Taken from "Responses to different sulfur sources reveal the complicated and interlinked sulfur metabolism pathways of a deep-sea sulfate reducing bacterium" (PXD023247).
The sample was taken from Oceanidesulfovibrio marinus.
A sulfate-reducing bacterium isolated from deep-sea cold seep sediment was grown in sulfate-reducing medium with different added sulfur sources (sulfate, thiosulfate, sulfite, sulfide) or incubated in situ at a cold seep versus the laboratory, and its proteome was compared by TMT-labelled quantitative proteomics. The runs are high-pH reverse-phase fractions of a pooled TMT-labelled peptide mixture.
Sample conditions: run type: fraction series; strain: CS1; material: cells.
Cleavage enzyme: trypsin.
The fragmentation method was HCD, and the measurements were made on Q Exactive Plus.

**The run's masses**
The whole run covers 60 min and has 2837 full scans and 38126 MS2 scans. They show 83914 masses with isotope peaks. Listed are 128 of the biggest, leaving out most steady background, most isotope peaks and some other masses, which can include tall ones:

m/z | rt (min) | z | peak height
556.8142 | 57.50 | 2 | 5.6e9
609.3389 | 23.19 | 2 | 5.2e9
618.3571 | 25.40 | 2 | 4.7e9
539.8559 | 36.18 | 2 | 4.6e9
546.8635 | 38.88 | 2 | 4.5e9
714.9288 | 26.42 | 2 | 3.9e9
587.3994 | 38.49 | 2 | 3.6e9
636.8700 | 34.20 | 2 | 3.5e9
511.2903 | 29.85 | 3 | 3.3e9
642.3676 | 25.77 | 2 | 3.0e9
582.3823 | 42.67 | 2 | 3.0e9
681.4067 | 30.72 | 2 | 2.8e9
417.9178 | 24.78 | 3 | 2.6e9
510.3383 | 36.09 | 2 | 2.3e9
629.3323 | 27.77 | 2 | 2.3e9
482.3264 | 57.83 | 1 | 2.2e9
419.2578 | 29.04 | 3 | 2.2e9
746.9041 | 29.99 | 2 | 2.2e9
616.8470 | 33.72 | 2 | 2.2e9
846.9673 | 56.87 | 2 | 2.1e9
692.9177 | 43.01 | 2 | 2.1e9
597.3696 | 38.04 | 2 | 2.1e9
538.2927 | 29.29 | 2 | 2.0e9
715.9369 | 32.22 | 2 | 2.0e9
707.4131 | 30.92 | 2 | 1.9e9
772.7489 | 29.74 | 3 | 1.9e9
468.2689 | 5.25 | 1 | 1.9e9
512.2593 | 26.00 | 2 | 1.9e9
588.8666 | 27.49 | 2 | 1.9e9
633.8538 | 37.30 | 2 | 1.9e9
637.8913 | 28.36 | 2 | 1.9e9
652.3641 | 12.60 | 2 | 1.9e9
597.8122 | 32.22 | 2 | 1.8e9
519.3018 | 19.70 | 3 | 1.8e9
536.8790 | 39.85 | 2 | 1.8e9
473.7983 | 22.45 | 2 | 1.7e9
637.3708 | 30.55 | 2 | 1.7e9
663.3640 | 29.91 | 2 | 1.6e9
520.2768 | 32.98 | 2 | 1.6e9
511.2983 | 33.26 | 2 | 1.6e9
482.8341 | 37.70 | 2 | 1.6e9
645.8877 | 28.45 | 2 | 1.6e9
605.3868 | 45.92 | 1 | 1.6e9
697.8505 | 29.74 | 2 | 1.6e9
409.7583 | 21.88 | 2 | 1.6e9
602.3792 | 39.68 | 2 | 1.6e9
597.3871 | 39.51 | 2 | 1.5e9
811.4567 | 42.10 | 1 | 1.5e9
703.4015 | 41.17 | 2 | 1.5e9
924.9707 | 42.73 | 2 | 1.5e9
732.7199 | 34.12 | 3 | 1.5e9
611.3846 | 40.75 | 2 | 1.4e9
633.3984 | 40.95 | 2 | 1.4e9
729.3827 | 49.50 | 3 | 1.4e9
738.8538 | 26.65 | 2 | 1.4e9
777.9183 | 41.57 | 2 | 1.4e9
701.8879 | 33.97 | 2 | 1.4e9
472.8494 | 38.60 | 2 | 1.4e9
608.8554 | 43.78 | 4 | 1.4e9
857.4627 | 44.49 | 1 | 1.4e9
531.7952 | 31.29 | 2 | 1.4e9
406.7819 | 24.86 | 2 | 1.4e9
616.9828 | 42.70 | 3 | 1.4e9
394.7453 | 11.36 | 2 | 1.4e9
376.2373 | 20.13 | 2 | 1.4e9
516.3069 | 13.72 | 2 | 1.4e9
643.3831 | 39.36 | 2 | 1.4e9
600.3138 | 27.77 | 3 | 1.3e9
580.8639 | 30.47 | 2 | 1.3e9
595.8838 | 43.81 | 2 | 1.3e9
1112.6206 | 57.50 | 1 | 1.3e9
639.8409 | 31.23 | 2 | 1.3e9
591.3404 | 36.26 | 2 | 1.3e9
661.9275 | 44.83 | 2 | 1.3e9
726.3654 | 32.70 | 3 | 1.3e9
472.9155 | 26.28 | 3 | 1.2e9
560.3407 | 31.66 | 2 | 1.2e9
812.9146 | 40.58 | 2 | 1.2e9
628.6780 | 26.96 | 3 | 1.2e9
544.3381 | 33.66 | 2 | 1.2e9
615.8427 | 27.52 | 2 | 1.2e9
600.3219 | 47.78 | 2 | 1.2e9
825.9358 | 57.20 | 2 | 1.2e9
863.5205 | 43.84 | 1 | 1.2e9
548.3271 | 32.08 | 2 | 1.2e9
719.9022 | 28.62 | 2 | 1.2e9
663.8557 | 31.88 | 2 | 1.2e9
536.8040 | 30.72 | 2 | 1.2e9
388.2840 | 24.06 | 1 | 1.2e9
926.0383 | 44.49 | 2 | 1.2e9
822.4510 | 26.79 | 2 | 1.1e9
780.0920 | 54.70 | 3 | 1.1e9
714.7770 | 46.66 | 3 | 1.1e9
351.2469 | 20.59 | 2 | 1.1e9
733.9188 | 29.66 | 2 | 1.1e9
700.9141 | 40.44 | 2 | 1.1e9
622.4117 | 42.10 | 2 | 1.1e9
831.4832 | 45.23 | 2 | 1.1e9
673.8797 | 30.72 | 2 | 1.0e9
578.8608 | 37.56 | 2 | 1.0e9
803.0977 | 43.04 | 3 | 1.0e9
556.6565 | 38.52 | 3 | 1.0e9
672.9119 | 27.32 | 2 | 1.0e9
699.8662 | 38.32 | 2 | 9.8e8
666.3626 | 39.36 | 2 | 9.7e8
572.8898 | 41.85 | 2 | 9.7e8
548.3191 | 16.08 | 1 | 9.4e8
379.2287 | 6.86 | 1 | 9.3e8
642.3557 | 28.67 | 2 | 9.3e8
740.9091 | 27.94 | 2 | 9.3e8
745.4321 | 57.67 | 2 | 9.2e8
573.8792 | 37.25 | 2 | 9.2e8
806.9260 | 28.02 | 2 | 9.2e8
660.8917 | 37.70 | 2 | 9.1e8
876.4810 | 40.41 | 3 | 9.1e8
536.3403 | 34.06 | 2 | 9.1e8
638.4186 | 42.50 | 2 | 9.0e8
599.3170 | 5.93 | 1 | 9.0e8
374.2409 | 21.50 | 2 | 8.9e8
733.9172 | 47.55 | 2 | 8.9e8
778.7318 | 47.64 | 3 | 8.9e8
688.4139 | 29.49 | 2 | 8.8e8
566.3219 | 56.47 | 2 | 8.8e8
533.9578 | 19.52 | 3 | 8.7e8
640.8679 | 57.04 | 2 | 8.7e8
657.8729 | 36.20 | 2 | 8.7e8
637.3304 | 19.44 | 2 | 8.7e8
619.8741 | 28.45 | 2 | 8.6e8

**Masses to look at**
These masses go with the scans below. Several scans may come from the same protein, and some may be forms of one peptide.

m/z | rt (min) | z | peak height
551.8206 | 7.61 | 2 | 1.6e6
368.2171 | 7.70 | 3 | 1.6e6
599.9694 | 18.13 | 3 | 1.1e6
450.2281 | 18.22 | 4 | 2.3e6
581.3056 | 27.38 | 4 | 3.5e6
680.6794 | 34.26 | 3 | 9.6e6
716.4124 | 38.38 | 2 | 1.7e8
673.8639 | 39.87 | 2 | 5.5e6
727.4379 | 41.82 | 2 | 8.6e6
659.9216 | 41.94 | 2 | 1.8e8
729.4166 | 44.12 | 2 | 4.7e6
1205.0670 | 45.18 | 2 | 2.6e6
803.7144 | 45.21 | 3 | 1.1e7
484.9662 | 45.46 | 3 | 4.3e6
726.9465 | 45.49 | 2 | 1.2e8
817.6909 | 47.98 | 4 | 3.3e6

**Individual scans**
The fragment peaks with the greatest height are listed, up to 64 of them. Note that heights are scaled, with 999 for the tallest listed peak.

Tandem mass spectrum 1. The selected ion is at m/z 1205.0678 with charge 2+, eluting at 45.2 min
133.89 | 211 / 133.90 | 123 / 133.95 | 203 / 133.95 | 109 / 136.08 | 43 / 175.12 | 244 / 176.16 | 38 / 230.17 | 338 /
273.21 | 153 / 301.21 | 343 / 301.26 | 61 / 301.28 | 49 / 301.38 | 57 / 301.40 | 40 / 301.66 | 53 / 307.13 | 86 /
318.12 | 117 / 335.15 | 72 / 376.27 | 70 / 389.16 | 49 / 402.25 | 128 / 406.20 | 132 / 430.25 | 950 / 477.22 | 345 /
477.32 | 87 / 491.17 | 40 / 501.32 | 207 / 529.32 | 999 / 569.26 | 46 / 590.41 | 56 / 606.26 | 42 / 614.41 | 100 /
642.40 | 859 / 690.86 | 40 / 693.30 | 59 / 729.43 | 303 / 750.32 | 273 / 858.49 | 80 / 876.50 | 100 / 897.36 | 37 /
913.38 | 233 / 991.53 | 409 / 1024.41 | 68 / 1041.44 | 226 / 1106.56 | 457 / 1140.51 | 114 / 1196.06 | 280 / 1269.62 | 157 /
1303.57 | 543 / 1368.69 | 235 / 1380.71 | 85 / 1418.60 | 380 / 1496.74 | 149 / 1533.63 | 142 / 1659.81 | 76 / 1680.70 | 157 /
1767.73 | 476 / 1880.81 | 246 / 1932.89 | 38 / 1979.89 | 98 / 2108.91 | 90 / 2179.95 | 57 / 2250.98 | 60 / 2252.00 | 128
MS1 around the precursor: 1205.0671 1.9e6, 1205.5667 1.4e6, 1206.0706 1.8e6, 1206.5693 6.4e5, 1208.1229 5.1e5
Proposed sequence: (+229.16)-AEVISFDDYVQYGSEAAC(+57.02)R (confident, 99%)
From: Ribosome-binding ATPase YchF (ychF, A0A6P1ZN81)
Explained peaks:
* 136.08 = Imm-Y
* 175.12 = y1
* 230.17 = tag ion
* 273.21 = a1
* 301.21 = b1
* 318.12 = y2-NH3
* 335.15 = y2
* 389.16 = y3-NH3
* 402.25 = a2
* 430.25 = b2
* 477.22 = y4
* 501.32 = a3
* 529.32 = b3
* 606.26 = y5
* 614.41 = a4
* 642.40 = b4
* 693.30 = y6
* 729.43 = b5
* 750.32 = y7
* 858.49 = b6-H2O
* 876.50 = b6
* 913.38 = y8
* 991.53 = b7
* 1024.41 = y9-NH3
* 1041.44 = y9
* 1106.56 = b8
* 1140.51 = y10
* 1196.06 = p-H2O^2
* 1269.62 = b9
* 1303.57 = y11
* 1368.69 = b10
* 1418.60 = y12
* 1496.74 = b11
* 1533.63 = y13
* 1659.81 = b12
* 1680.70 = y14
* 1767.73 = y15
* 1880.81 = y16
* 1932.89 = b15
* 1979.89 = y17
* 2108.91 = y18

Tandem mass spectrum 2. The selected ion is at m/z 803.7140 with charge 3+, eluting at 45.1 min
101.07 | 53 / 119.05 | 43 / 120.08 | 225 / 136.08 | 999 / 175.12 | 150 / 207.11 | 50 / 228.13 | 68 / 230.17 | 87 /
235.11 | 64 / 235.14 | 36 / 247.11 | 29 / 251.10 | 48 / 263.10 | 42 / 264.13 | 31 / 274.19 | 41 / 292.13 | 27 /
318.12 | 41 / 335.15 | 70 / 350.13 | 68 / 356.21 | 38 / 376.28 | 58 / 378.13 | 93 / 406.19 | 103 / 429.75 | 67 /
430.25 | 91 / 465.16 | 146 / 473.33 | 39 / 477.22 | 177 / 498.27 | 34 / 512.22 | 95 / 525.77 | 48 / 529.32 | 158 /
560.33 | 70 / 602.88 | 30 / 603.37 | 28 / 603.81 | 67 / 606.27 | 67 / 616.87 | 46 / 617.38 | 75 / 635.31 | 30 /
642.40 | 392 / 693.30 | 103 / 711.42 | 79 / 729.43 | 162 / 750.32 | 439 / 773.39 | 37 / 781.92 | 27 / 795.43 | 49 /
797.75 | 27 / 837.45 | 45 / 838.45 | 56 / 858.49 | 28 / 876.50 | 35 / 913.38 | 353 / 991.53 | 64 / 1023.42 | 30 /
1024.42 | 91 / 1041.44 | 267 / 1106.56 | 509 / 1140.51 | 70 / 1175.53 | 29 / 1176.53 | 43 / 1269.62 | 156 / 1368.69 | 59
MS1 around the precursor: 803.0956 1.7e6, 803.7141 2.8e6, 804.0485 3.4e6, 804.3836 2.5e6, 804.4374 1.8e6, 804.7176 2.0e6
Same neutral mass as scan 1, at another charge and at about the same time. Recurring here: that scan's y2, y4, y5, y6, y7, y8, y9 and y10.
Proposed sequence: (+229.16)-AEVISFDDYVQYGSEAAC(+57.02)R (confident, 99%)
From: Ribosome-binding ATPase YchF (ychF, A0A6P1ZN81)
Explained peaks:
* 101.07 = Imm-Q
* 120.08 = Imm-F
* 136.08 = Imm-Y
* 175.12 = y1
* 207.11 = internal-SF-CO
* 228.13 = internal-VQ
* 230.17 = tag ion
* 235.11 = internal-SF
* 263.10 = internal-FD
* 264.13 = internal-QY-CO
* 292.13 = internal-QY
* 318.12 = y2-NH3
* 335.15 = y2
* 350.13 = internal-SFD
* 378.13 = internal-FDD
* 406.19 = y3
* 430.25 = b2
* 465.16 = internal-SFDD
* 477.22 = y4
* 512.22 = y9-H2O^2
* 529.32 = b3
* 606.27 = y5
* 642.40 = b4
* 693.30 = y6
* 711.42 = b5-H2O
* 729.43 = b5
* 750.32 = y7
* 858.49 = b6-H2O
* 876.50 = b6
* 913.38 = y8
* 991.53 = b7
* 1023.42 = y9-H2O
* 1024.42 = y9-NH3
* 1041.44 = y9
* 1106.56 = b8
* 1140.51 = y10
* 1269.62 = b9
* 1368.69 = b10

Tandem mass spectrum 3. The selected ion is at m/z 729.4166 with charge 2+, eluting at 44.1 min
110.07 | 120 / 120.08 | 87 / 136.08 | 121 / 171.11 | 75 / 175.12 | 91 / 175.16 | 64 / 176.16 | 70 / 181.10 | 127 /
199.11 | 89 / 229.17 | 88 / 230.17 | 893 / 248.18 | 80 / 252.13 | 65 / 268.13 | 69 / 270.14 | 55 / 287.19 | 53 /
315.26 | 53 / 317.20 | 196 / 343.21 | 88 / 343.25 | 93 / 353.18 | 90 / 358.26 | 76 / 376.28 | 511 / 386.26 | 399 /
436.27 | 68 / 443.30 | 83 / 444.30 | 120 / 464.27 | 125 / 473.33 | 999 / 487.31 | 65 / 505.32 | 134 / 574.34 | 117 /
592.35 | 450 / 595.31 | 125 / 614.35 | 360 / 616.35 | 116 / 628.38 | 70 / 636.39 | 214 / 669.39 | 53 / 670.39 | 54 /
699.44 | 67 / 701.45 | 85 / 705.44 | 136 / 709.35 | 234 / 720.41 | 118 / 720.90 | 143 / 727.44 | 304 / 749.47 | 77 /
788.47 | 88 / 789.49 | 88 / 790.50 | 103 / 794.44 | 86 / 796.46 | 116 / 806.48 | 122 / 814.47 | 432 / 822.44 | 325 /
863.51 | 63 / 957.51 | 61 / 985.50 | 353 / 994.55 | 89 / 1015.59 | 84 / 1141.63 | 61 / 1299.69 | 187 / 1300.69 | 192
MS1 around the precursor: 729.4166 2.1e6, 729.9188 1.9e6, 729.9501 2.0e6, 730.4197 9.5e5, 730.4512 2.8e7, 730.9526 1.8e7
Proposed sequence: (+229.16)-SFMNLYPK(+229.16) (confident, 99%)
From: Thiosulfate reductase (E8L03_06385, A0ABX6NEI8)
Explained peaks:
* 120.08 = Imm-F
* 136.08 = Imm-Y
* 230.17 = tag ion
* 317.20 = b1
* 358.26 = y1-H2O
* 376.28 = y1
* 436.27 = a2
* 464.27 = b2
* 473.33 = y2
* 595.31 = b3
* 636.39 = y3
* 709.35 = b4
* 720.41 = p-H2O^2
* 720.90 = p-NH3^2
* 749.47 = y4
* 794.44 = a5
* 822.44 = b5
* 863.51 = y5
* 957.51 = a6
* 985.50 = b6
* 994.55 = y6
* 1141.63 = y7

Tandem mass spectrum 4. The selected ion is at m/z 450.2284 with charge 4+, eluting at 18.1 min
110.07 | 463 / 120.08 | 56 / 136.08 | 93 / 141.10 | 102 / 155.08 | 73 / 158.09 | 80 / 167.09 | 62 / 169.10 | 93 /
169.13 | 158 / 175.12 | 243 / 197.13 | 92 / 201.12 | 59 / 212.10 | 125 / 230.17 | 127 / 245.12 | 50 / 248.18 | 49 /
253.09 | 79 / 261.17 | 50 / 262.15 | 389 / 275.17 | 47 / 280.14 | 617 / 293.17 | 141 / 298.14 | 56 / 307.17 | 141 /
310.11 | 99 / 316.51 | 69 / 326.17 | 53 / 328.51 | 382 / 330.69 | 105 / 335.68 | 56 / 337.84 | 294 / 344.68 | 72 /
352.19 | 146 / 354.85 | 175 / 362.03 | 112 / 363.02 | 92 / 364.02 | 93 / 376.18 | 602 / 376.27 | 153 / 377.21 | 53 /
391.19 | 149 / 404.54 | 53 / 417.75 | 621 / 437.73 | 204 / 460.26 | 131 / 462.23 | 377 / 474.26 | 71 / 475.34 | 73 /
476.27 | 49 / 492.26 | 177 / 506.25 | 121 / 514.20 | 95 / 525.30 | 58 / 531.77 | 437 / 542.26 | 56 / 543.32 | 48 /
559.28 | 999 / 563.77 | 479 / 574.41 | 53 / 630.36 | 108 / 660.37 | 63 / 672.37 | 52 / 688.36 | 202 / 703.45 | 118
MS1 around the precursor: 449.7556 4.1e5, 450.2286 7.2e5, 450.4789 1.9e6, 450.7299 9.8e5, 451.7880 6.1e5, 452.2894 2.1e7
Proposed sequence: (+229.16)-M(+15.99)VHGFGHDLPAESR (confident, 99%)
From: Thiosulfate reductase (E8L03_06385, A0ABX6NEI8)
Explained peaks:
* 110.07 = Imm-H
* 120.08 = Imm-F
* 141.10 = internal-PA-CO
* 158.09 = y1-NH3
* 169.10 = internal-PA
* 175.12 = y1
* 230.17 = tag ion
* 245.12 = y2-NH3
* 253.09 = internal-HD
* 262.15 = y2
* 280.14 = y5^2
* 298.14 = internal-PAE
* 307.17 = b3^2
* 310.11 = internal-GHD
* 326.17 = internal-DLP
* 335.68 = b4^2
* 337.84 = b7^3
* 376.18 = b8^3
* 377.21 = b1
* 391.19 = y3
* 437.73 = b6^2
* 462.23 = y4
* 476.27 = b2
* 506.25 = b7^2
* 542.26 = y5-NH3
* 559.28 = y5
* 563.77 = b8^2
* 672.37 = y6

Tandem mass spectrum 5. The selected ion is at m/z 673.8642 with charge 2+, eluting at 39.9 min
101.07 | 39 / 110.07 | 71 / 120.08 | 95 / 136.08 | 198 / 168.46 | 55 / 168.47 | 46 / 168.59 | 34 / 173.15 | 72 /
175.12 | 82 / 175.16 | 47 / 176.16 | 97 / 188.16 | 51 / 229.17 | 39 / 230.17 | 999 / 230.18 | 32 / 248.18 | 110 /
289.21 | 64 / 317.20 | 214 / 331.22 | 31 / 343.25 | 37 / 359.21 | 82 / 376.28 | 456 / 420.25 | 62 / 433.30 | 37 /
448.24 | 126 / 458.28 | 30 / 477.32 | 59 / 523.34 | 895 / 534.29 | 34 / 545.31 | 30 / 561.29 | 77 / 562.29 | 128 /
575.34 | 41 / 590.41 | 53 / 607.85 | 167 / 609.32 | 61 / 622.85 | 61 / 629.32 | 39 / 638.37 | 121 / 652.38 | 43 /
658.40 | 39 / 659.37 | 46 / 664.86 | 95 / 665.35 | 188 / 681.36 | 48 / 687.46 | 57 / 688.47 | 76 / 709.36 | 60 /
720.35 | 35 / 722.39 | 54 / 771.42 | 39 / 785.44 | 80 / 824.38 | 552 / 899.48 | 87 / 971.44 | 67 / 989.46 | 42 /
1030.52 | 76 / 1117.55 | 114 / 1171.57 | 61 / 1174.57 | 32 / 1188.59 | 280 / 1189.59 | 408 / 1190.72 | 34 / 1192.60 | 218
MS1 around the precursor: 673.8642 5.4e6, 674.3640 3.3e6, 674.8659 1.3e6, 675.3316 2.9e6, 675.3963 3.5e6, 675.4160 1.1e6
Proposed sequence: (+229.16)-SMNFDFK(+229.16) (confident, 99%)
From: Tryptophan/tyrosine permease (DQK91_18345, A0A6P1ZDD4)
Explained peaks:
* 120.08 = Imm-F
* 230.17 = tag ion
* 289.21 = a1
* 317.20 = b1
* 376.28 = y1
* 420.25 = a2
* 448.24 = b2
* 523.34 = y2
* 534.29 = a3
* 562.29 = b3
* 638.37 = y3
* 664.86 = p-H2O^2
* 665.35 = p-NH3^2
* 681.36 = a4
* 709.36 = b4
* 785.44 = y4
* 824.38 = b5
* 899.48 = y5
* 971.44 = b6
* 1030.52 = y6

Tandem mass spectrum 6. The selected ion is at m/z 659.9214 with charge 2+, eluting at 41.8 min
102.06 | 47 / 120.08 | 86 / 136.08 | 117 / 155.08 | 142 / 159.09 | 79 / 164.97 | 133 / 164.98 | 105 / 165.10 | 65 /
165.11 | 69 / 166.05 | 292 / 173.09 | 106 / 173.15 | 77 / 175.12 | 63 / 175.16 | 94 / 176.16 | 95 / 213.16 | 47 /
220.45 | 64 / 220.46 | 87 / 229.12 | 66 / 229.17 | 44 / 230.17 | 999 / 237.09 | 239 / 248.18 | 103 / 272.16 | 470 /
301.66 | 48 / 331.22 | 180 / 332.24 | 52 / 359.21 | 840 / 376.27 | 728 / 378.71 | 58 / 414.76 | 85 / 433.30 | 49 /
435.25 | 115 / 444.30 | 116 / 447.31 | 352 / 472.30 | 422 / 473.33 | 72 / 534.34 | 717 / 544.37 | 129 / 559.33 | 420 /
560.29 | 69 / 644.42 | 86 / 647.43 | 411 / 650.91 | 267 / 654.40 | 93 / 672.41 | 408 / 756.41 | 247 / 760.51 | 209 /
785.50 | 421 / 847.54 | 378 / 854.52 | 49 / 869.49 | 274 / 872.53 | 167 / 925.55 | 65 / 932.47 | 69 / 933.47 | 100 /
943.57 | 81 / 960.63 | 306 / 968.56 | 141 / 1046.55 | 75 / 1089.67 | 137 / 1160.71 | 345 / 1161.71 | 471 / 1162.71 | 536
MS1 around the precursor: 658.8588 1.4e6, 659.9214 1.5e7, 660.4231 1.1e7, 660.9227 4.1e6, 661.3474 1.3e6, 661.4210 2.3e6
Proposed sequence: (+229.16)-ELSLLSAK(+229.16) (confident, 99%)
From: Ribosome-binding ATPase YchF (ychF, A0A6P1ZN81)
Explained peaks:
* 102.06 = Imm-E
* 230.17 = tag ion
* 272.16 = internal-LSA
* 331.22 = a1
* 359.21 = b1
* 376.27 = y1
* 444.30 = a2
* 447.31 = y2
* 472.30 = b2
* 534.34 = y3
* 559.33 = b3
* 644.42 = a4
* 647.43 = y4
* 650.91 = p-H2O^2
* 654.40 = b4-H2O
* 672.41 = b4
* 760.51 = y5
* 785.50 = b5
* 847.54 = y6
* 854.52 = b6-H2O
* 872.53 = b6
* 925.55 = b7-H2O
* 943.57 = b7
* 960.63 = y7

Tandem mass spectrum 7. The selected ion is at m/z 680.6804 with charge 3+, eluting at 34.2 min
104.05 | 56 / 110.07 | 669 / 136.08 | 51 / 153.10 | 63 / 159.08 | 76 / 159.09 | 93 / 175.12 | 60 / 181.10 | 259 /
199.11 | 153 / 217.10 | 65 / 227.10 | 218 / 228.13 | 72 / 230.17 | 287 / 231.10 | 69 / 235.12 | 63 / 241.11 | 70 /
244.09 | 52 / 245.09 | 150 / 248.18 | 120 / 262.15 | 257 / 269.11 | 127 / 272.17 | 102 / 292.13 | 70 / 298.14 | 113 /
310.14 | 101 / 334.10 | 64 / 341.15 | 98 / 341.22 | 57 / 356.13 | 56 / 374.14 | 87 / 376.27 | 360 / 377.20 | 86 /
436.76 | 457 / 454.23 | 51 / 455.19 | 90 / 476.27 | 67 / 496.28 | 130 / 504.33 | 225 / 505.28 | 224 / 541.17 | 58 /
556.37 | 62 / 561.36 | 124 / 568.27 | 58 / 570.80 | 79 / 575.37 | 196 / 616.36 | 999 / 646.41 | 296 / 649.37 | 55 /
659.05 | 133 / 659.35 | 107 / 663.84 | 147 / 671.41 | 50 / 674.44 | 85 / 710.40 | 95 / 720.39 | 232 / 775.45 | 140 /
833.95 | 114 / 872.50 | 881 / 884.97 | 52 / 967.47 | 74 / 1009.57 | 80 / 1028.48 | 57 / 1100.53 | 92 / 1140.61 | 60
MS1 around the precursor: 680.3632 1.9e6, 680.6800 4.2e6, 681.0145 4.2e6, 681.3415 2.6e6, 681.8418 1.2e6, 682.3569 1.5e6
Proposed sequence: M(+15.99)PENILWMHPEAAQK(+229.16) (fairly confident, 95%)
From: Thiosulfate reductase (E8L03_06385, A0ABX6NEI8)
Explained peaks:
* 104.05 = Imm-M
* 110.07 = Imm-H
* 159.09 = Imm-W
* 181.10 = b2-CH4SO
* 199.11 = internal-PE-CO
* 217.10 = a2
* 227.10 = internal-PE
* 228.13 = internal-NI
* 230.17 = tag ion
* 235.12 = internal-HP
* 241.11 = internal-MH-CO
* 244.09 = internal-EN
* 245.09 = b2
* 269.11 = internal-MH
* 298.14 = internal-PEA
* 310.14 = b3-CH4SO
* 341.15 = internal-PEN
* 341.22 = internal-NIL
* 356.13 = b3-H2O
* 374.14 = b3
* 376.27 = y1
* 436.76 = y6^2
* 454.23 = internal-PENI
* 455.19 = internal-WMH
* 496.28 = y7-H2O^2
* 504.33 = y2
* 505.28 = y7^2
* 568.27 = internal-LWMH
* 570.80 = y8^2
* 575.37 = y3
* 646.41 = y4
* 659.35 = p-CH4SO^3
* 663.84 = y9^2
* 720.39 = y10^2
* 775.45 = y5
* 833.95 = y12^2
* 872.50 = y6
* 967.47 = b8-CH4SO
* 1009.57 = y7
* 1140.61 = y8

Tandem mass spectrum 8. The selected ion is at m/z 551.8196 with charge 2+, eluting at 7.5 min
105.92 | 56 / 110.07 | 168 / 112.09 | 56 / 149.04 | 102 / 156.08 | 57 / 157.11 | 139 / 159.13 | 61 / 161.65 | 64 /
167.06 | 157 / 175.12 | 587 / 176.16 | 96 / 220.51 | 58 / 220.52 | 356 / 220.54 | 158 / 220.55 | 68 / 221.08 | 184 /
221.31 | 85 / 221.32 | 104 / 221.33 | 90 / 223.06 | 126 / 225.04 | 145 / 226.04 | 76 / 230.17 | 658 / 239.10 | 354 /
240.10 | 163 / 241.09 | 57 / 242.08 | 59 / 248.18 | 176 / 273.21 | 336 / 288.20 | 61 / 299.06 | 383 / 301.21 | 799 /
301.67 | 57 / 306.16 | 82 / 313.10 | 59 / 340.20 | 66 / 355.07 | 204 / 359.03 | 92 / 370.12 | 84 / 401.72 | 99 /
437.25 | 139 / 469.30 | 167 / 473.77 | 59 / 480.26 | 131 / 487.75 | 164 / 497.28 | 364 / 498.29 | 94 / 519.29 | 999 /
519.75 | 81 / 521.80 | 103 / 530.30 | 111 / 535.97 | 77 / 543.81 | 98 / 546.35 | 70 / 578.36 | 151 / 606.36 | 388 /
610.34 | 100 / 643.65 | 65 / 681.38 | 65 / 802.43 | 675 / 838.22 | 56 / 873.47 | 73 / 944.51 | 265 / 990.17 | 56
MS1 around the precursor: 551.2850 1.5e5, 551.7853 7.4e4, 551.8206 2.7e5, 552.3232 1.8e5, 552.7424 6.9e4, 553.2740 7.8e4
Proposed sequence: (+229.16)-APAHPPAGR (fairly confident, 90%)
From: Thiosulfate reductase (E8L03_06385, A0ABX6NEI8)
Explained peaks:
* 110.07 = Imm-H
* 112.09 = Imm-R-NH3
* 157.11 = y1-H2O
* 175.12 = y1
* 230.17 = tag ion
* 273.21 = a1
* 301.21 = b1
* 306.16 = internal-PAH
* 401.72 = y8^2
* 469.30 = b3
* 480.26 = y5-NH3
* 497.28 = y5
* 578.36 = a4
* 606.36 = b4
* 802.43 = y8

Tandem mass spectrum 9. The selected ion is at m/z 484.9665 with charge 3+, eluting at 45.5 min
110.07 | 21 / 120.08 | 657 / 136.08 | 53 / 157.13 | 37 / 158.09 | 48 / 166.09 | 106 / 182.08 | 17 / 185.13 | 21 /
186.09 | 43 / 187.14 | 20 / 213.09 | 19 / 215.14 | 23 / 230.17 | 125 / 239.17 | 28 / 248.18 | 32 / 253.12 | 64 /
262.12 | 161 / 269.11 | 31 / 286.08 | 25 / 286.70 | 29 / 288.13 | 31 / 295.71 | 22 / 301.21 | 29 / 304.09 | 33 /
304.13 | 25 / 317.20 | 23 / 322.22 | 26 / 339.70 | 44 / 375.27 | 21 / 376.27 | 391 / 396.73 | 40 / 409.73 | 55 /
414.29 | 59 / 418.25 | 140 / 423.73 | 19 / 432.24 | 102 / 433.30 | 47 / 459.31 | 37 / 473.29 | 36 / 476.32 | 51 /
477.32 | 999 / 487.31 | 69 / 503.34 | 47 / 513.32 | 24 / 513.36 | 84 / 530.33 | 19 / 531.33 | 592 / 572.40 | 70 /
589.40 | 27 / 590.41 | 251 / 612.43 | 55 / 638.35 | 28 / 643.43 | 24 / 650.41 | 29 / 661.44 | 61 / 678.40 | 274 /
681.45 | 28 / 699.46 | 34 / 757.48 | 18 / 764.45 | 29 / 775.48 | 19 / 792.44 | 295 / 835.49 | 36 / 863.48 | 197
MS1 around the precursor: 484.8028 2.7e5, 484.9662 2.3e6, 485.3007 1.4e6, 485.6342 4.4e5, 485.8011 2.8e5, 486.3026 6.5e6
Proposed sequence: (+229.16)-STLFNALTK(+229.16) (confident, 99%)
From: Ribosome-binding ATPase YchF (ychF, A0A6P1ZN81)
Explained peaks:
* 120.08 = Imm-F
* 157.13 = internal-AL-CO
* 158.09 = internal-NA-CO
* 185.13 = internal-AL
* 186.09 = internal-NA
* 187.14 = internal-TL-CO
* 215.14 = internal-TL
* 230.17 = tag ion
* 239.17 = y2^2
* 262.12 = internal-FN
* 286.70 = y3-H2O^2
* 295.71 = y3^2
* 317.20 = b1
* 322.22 = y4-H2O^2
* 376.27 = y1
* 418.25 = b2
* 459.31 = y2-H2O
* 477.32 = y2
* 503.34 = a3
* 513.32 = b3-H2O
* 531.33 = b3
* 572.40 = y3-H2O
* 590.41 = y3
* 643.43 = y4-H2O
* 650.41 = a4
* 661.44 = y4
* 678.40 = b4
* 757.48 = y5-H2O
* 764.45 = a5
* 775.48 = y5
* 792.44 = b5
* 835.49 = a6
* 863.48 = b6

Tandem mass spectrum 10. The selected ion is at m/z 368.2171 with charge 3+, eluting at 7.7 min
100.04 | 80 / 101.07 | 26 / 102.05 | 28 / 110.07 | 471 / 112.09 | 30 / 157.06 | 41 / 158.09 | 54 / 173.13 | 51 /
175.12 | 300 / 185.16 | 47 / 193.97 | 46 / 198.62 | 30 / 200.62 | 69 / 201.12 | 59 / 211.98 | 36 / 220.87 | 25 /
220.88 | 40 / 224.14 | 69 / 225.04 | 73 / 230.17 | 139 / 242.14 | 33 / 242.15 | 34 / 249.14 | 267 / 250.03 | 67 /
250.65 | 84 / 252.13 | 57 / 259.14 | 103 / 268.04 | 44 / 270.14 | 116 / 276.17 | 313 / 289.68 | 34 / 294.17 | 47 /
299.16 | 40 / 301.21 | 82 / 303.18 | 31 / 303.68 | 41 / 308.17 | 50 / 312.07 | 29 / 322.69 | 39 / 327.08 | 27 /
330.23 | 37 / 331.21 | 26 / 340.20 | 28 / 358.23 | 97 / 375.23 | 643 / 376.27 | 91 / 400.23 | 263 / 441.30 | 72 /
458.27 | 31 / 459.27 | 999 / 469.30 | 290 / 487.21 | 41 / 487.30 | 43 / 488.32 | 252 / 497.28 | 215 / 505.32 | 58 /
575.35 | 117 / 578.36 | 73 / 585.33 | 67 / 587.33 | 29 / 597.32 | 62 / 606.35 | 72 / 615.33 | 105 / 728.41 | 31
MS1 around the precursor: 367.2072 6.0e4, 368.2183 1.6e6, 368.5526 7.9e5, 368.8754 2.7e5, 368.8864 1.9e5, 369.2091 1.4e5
The same neutral mass as scan 8, in a different charge state and at about the same time. The peaks in common include scan 8's b1, b3, b4, y1 and y5.
Proposed sequence: (+229.16)-APAHPPAGR (confident, 99%)
From: Thiosulfate reductase (E8L03_06385, A0ABX6NEI8)
Explained peaks:
* 110.07 = Imm-H
* 112.09 = Imm-R-NH3
* 158.09 = y1-NH3
* 175.12 = y1
* 200.62 = y4^2
* 230.17 = tag ion
* 249.14 = y5^2
* 301.21 = b1
* 303.18 = y3
* 303.68 = b4^2
* 400.23 = y4
* 441.30 = a3
* 469.30 = b3
* 497.28 = y5
* 578.36 = a4
* 606.35 = b4

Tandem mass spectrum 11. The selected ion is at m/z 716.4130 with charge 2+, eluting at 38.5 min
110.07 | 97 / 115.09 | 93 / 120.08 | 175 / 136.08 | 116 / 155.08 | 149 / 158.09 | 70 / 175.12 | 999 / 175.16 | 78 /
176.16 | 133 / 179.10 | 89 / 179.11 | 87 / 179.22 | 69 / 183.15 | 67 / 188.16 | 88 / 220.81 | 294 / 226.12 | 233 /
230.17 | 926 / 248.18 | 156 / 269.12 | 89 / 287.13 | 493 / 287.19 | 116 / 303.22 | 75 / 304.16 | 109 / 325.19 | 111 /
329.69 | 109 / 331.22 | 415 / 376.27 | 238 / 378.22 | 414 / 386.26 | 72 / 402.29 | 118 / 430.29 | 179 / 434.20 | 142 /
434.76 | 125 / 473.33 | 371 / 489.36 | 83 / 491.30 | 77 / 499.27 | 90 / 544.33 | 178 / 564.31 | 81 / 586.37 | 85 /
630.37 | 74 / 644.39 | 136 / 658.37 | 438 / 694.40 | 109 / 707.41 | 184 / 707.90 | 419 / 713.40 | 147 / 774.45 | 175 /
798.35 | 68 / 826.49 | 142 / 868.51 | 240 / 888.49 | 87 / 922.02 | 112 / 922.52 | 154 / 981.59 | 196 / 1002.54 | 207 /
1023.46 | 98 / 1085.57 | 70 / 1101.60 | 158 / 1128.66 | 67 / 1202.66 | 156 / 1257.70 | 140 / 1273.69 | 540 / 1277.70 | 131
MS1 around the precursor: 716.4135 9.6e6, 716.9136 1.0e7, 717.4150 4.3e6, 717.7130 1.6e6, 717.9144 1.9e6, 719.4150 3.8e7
Proposed sequence: (+229.16)-TVNNPLLFER (confident, 99%)
From: Thiosulfate reductase (E8L03_06385, A0ABX6NEI8)
Explained peaks:
* 120.08 = Imm-F
* 158.09 = y1-NH3
* 175.12 = y1
* 230.17 = tag ion
* 287.13 = y2-NH3
* 303.22 = a1
* 304.16 = y2
* 325.19 = internal-NPL
* 331.22 = b1
* 402.29 = a2
* 430.29 = b2
* 434.20 = y3-NH3
* 544.33 = b3
* 564.31 = y4
* 630.37 = a4
* 658.37 = b4
* 707.41 = p-H2O^2
* 707.90 = p-NH3^2
* 774.45 = y6
* 868.51 = b6
* 888.49 = y7
* 981.59 = b7
* 1002.54 = y8
* 1101.60 = y9
* 1128.66 = b8
* 1257.70 = b9

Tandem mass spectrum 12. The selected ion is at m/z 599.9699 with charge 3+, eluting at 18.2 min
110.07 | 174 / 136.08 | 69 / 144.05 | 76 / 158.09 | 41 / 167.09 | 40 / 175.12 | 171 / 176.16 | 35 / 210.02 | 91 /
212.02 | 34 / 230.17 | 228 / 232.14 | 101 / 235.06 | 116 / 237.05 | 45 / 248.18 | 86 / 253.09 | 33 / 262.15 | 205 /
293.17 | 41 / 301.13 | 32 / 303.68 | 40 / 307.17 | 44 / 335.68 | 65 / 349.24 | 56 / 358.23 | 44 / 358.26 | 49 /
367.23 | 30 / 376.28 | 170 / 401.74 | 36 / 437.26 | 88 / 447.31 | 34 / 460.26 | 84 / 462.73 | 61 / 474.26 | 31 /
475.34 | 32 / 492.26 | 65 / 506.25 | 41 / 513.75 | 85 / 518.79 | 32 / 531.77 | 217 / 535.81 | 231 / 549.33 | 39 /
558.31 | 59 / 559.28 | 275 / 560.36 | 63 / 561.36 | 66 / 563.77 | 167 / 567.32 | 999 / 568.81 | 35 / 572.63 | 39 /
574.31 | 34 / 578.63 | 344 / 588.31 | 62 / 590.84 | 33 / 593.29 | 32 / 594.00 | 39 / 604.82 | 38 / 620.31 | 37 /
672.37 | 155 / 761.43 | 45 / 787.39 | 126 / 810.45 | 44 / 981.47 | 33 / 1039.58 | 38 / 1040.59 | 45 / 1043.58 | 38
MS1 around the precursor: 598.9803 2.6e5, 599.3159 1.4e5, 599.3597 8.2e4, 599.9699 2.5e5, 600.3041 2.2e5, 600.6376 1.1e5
The same neutral mass as scan 4, in a different charge state and at about the same time. The peaks in common include scan 4's b3^2, b4^2, b7^2, b8^2, y1, y2, y5 and y6.
Proposed sequence: (+229.16)-M(+15.99)VHGFGHDLPAESR (confident, 99%)
From: Thiosulfate reductase (E8L03_06385, A0ABX6NEI8)
Explained peaks:
* 110.07 = Imm-H
* 158.09 = y1-NH3
* 175.12 = y1
* 230.17 = tag ion
* 262.15 = y2
* 307.17 = b3^2
* 335.68 = b4^2
* 462.73 = y8^2
* 506.25 = b7^2
* 549.33 = b3-CH4SO
* 559.28 = y5
* 563.77 = b8^2
* 578.63 = p-CH4SO^3
* 593.29 = y11^2
* 620.31 = b9^2
* 672.37 = y6
* 787.39 = y7
* 810.45 = b6-CH4SO
* 981.47 = y9

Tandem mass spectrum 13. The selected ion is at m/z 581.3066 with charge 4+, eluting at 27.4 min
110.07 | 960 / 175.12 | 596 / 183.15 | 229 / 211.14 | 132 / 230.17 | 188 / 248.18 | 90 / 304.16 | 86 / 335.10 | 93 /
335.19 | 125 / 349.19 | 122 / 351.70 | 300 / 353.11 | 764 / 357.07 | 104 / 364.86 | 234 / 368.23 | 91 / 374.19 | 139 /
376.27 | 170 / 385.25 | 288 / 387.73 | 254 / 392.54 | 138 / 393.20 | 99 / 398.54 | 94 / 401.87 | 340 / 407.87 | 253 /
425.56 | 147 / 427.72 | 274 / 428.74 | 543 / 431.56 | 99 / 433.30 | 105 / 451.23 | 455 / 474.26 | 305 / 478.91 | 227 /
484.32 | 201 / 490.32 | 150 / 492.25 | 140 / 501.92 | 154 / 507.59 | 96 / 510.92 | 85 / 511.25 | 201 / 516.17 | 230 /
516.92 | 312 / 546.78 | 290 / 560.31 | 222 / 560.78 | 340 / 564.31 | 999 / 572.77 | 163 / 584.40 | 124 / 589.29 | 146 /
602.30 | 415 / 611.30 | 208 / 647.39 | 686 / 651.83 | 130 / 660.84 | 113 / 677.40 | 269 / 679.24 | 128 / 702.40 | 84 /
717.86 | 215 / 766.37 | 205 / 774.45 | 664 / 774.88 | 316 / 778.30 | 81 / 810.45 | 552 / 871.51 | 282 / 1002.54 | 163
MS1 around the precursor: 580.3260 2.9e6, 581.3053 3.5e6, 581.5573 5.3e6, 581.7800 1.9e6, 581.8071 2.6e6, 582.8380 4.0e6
Relative to scan 11, the neutral mass is about 890.39 Da heavier. Recurring here: that scan's y1, y2, y4, y6 and y8.
Proposed sequence: (+229.16)-C(+57.02)GLHTQGHTVNNPLLFER (confident, 99%)
From: Thiosulfate reductase (E8L03_06385, A0ABX6NEI8)
Explained peaks:
* 110.07 = Imm-H
* 175.12 = y1
* 183.15 = internal-PL-CO
* 211.14 = internal-PL
* 230.17 = tag ion
* 304.16 = y2
* 349.19 = b4^2
* 374.19 = b8^3
* 387.73 = y6^2
* 407.87 = b9^3
* 451.23 = y3
* 478.91 = b11^3
* 492.25 = b7^2
* 516.92 = b12^3
* 560.31 = b3
* 560.78 = b8^2
* 564.31 = y4
* 602.30 = b9-H2O^2
* 611.30 = b9^2
* 651.83 = b10-H2O^2
* 660.84 = b10^2
* 677.40 = y5
* 717.86 = b11^2
* 766.37 = b12-NH3^2
* 774.45 = y6
* 774.88 = b12^2
* 1002.54 = y8

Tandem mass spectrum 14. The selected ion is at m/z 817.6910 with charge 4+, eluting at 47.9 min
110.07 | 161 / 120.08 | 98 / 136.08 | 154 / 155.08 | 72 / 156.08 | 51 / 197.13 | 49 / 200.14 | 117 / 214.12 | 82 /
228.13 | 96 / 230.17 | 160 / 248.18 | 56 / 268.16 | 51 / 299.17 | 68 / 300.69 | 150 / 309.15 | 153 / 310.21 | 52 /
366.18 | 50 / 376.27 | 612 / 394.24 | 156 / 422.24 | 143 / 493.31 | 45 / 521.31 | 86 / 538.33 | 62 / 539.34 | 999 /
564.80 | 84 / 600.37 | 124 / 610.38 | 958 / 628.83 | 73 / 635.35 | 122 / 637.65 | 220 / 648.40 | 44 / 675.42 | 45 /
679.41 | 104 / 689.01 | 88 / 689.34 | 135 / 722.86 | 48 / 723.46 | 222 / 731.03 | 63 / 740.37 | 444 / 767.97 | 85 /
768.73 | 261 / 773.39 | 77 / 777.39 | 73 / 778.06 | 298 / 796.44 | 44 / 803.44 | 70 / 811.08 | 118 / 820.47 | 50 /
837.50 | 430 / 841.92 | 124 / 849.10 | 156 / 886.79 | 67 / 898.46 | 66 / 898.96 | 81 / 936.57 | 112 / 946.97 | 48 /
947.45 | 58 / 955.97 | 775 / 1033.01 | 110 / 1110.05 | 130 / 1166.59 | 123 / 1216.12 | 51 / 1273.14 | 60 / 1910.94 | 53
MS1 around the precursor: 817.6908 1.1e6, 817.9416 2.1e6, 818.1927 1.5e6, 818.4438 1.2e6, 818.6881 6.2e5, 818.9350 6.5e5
Proposed sequence: (+229.16)-RVDGVGWEQGMTHLDPGPGLVNLAYK(+229.16) (confident, 99%)
From: Thiosulfate reductase (E8L03_06385, A0ABX6NEI8)
Explained peaks:
* 110.07 = Imm-H
* 136.08 = Imm-Y
* 155.08 = internal-PG
* 200.14 = internal-NL-CO
* 214.12 = internal-VN
* 228.13 = internal-NL
* 230.17 = tag ion
* 268.16 = internal-PGL
* 299.17 = internal-NLA
* 300.69 = b3^2
* 309.15 = internal-PGPG
* 366.18 = internal-HLD
* 376.27 = y1
* 422.24 = internal-PGPGL
* 521.31 = internal-PGPGLV
* 539.34 = y2
* 564.80 = b8^2
* 600.37 = b3
* 610.38 = y3
* 628.83 = b9^2
* 637.65 = b15^3
* 679.41 = y11^2
* 689.01 = b17^3
* 689.34 = b17^3 iso1
* 722.86 = b11^2
* 723.46 = y4
* 740.37 = b19^3
* 773.39 = b12^2
* 778.06 = b20^3
* 811.08 = b21^3
* 820.47 = y5-NH3
* 837.50 = y5
* 841.92 = b13^2
* 849.10 = b22^3
* 886.79 = b23^3
* 898.46 = b14^2
* 898.96 = b14^2 iso1
* 936.57 = y6
* 946.97 = b15-H2O^2
* 947.45 = b15-NH3^2
* 955.97 = b15^2
* 1033.01 = b17^2
* 1110.05 = b19^2
* 1166.59 = b20^2
* 1216.12 = b21^2
* 1273.14 = b22^2
* 1910.94 = b15

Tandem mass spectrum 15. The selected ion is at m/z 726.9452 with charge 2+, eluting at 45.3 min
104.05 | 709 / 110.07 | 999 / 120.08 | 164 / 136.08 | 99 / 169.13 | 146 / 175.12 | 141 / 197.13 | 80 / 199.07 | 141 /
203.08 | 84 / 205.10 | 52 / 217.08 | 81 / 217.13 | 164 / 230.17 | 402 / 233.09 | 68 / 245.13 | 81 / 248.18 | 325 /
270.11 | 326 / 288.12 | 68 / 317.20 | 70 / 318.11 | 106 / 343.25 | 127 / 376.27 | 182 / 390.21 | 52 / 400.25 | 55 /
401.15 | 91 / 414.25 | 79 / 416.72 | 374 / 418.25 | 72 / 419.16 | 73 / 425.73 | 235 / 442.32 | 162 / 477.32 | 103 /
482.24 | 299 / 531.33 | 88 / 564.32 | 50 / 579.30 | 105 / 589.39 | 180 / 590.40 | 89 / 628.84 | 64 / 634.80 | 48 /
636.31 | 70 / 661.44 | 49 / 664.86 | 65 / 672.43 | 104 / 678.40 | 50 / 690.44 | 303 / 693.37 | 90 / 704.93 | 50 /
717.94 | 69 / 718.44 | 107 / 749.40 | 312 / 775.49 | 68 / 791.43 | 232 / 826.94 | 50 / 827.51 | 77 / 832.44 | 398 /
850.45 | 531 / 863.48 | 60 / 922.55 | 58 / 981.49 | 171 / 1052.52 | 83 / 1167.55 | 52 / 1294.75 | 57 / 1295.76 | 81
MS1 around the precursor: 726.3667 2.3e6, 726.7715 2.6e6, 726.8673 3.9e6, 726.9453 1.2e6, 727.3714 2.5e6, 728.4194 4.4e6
The same neutral mass as scan 9, at another charge and at about the same time. The peaks in common include that scan's b3, b4, b6, y1, y2, y3, y4 and y5.
Proposed sequence: (+229.16)-STLFNALTK(+229.16) (fairly confident, 90%)
From: Ribosome-binding ATPase YchF (ychF, A0A6P1ZN81)
Explained peaks:
* 120.08 = Imm-F
* 230.17 = tag ion
* 317.20 = b1
* 376.27 = y1
* 418.25 = b2
* 477.32 = y2
* 531.33 = b3
* 590.40 = y3
* 661.44 = y4
* 678.40 = b4
* 717.94 = p-H2O^2
* 718.44 = p-NH3^2
* 775.49 = y5
* 863.48 = b6
* 922.55 = y6

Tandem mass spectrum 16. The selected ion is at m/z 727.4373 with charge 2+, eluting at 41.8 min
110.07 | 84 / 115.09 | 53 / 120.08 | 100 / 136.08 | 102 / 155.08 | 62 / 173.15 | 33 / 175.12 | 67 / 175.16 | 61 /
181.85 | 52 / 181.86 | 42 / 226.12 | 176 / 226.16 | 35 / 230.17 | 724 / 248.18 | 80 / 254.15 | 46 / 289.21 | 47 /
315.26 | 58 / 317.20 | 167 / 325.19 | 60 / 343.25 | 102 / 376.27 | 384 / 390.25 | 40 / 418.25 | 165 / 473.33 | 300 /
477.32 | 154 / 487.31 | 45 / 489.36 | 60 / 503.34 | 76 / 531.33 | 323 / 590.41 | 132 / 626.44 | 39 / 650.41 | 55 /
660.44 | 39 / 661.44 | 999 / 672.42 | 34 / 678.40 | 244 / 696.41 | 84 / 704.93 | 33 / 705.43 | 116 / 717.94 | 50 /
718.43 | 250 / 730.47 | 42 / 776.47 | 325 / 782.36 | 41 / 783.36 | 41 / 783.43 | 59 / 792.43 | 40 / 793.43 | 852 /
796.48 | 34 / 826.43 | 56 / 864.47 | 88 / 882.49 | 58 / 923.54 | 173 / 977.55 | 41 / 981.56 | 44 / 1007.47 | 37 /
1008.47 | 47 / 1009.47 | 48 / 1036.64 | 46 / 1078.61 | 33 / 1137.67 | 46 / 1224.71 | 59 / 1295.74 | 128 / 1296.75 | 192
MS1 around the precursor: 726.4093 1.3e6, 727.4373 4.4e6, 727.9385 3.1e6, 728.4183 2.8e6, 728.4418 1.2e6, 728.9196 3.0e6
Relative to scan 9, this peptide measures about 0.98 Da heavier. Shared peaks include scan 9's b1, b2, b3, b4, y1, y2, y3 and y4. Moved by the same mass: that scan's b5 to 793.43, b6 to 864.47, y5 to 776.47.
Proposed sequence: (+229.16)-STLFN(+0.98)ALTK(+229.16) (confident, 99%)
From: Ribosome-binding ATPase YchF (ychF, A0A6P1ZN81)
Explained peaks:
* 120.08 = Imm-F
* 230.17 = tag ion
* 289.21 = a1
* 317.20 = b1
* 376.27 = y1
* 390.25 = a2
* 418.25 = b2
* 477.32 = y2
* 503.34 = a3
* 531.33 = b3
* 590.41 = y3
* 650.41 = a4
* 661.44 = y4
* 678.40 = b4
* 718.43 = p-H2O^2
* 776.47 = y5
* 793.43 = b5
* 864.47 = b6
* 923.54 = y6
* 977.55 = b7
* 1078.61 = b8
* 1137.67 = y8

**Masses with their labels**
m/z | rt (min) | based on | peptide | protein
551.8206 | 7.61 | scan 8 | (+229.16)-APAHPPAGR | Thiosulfate reductase (A0ABX6NEI8)
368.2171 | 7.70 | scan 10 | (+229.16)-APAHPPAGR | Thiosulfate reductase (A0ABX6NEI8)
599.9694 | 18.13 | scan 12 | (+229.16)-M(+15.99)VHGFGHDLPAESR | Thiosulfate reductase (A0ABX6NEI8)
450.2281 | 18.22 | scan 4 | (+229.16)-M(+15.99)VHGFGHDLPAESR | Thiosulfate reductase (A0ABX6NEI8)
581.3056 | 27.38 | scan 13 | (+229.16)-C(+57.02)GLHTQGHTVNNPLLFER | Thiosulfate reductase (A0ABX6NEI8)
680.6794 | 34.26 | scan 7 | M(+15.99)PENILWMHPEAAQK(+229.16) | Thiosulfate reductase (A0ABX6NEI8)
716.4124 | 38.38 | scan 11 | (+229.16)-TVNNPLLFER | Thiosulfate reductase (A0ABX6NEI8)
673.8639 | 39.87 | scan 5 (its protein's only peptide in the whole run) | (+229.16)-SMNFDFK(+229.16) | Tryptophan/tyrosine permease (A0A6P1ZDD4) (rests on one peptide)
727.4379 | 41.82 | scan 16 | (+229.16)-STLFN(+0.98)ALTK(+229.16) | ychF
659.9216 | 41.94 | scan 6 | (+229.16)-ELSLLSAK(+229.16) | ychF
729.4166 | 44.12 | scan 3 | (+229.16)-SFMNLYPK(+229.16) | Thiosulfate reductase (A0ABX6NEI8)
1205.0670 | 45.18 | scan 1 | (+229.16)-AEVISFDDYVQYGSEAAC(+57.02)R | ychF
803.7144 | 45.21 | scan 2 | (+229.16)-AEVISFDDYVQYGSEAAC(+57.02)R | ychF
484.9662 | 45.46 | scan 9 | (+229.16)-STLFNALTK(+229.16) | ychF
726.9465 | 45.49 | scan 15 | (+229.16)-STLFNALTK(+229.16) | ychF
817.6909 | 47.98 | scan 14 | (+229.16)-RVDGVGWEQGMTHLDPGPGLVNLAYK(+229.16) | Thiosulfate reductase (A0ABX6NEI8)

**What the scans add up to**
- Scans 1, 2, 6, 9, 15 and 16: 3 peptides of Ribosome-binding ATPase YchF (ychF, A0A6P1ZN81). These scans cover residues 16-24, 193-200 and 320-338 of its 364 residues.
- Scans 3, 4, 7, 8, 10, 11, 12, 13 and 14: 7 peptides of Thiosulfate reductase (E8L03_06385, A0ABX6NEI8). These scans cover residues 342-349, 354-379, 563-571, 579-611 and 646-659 of its 699 residues.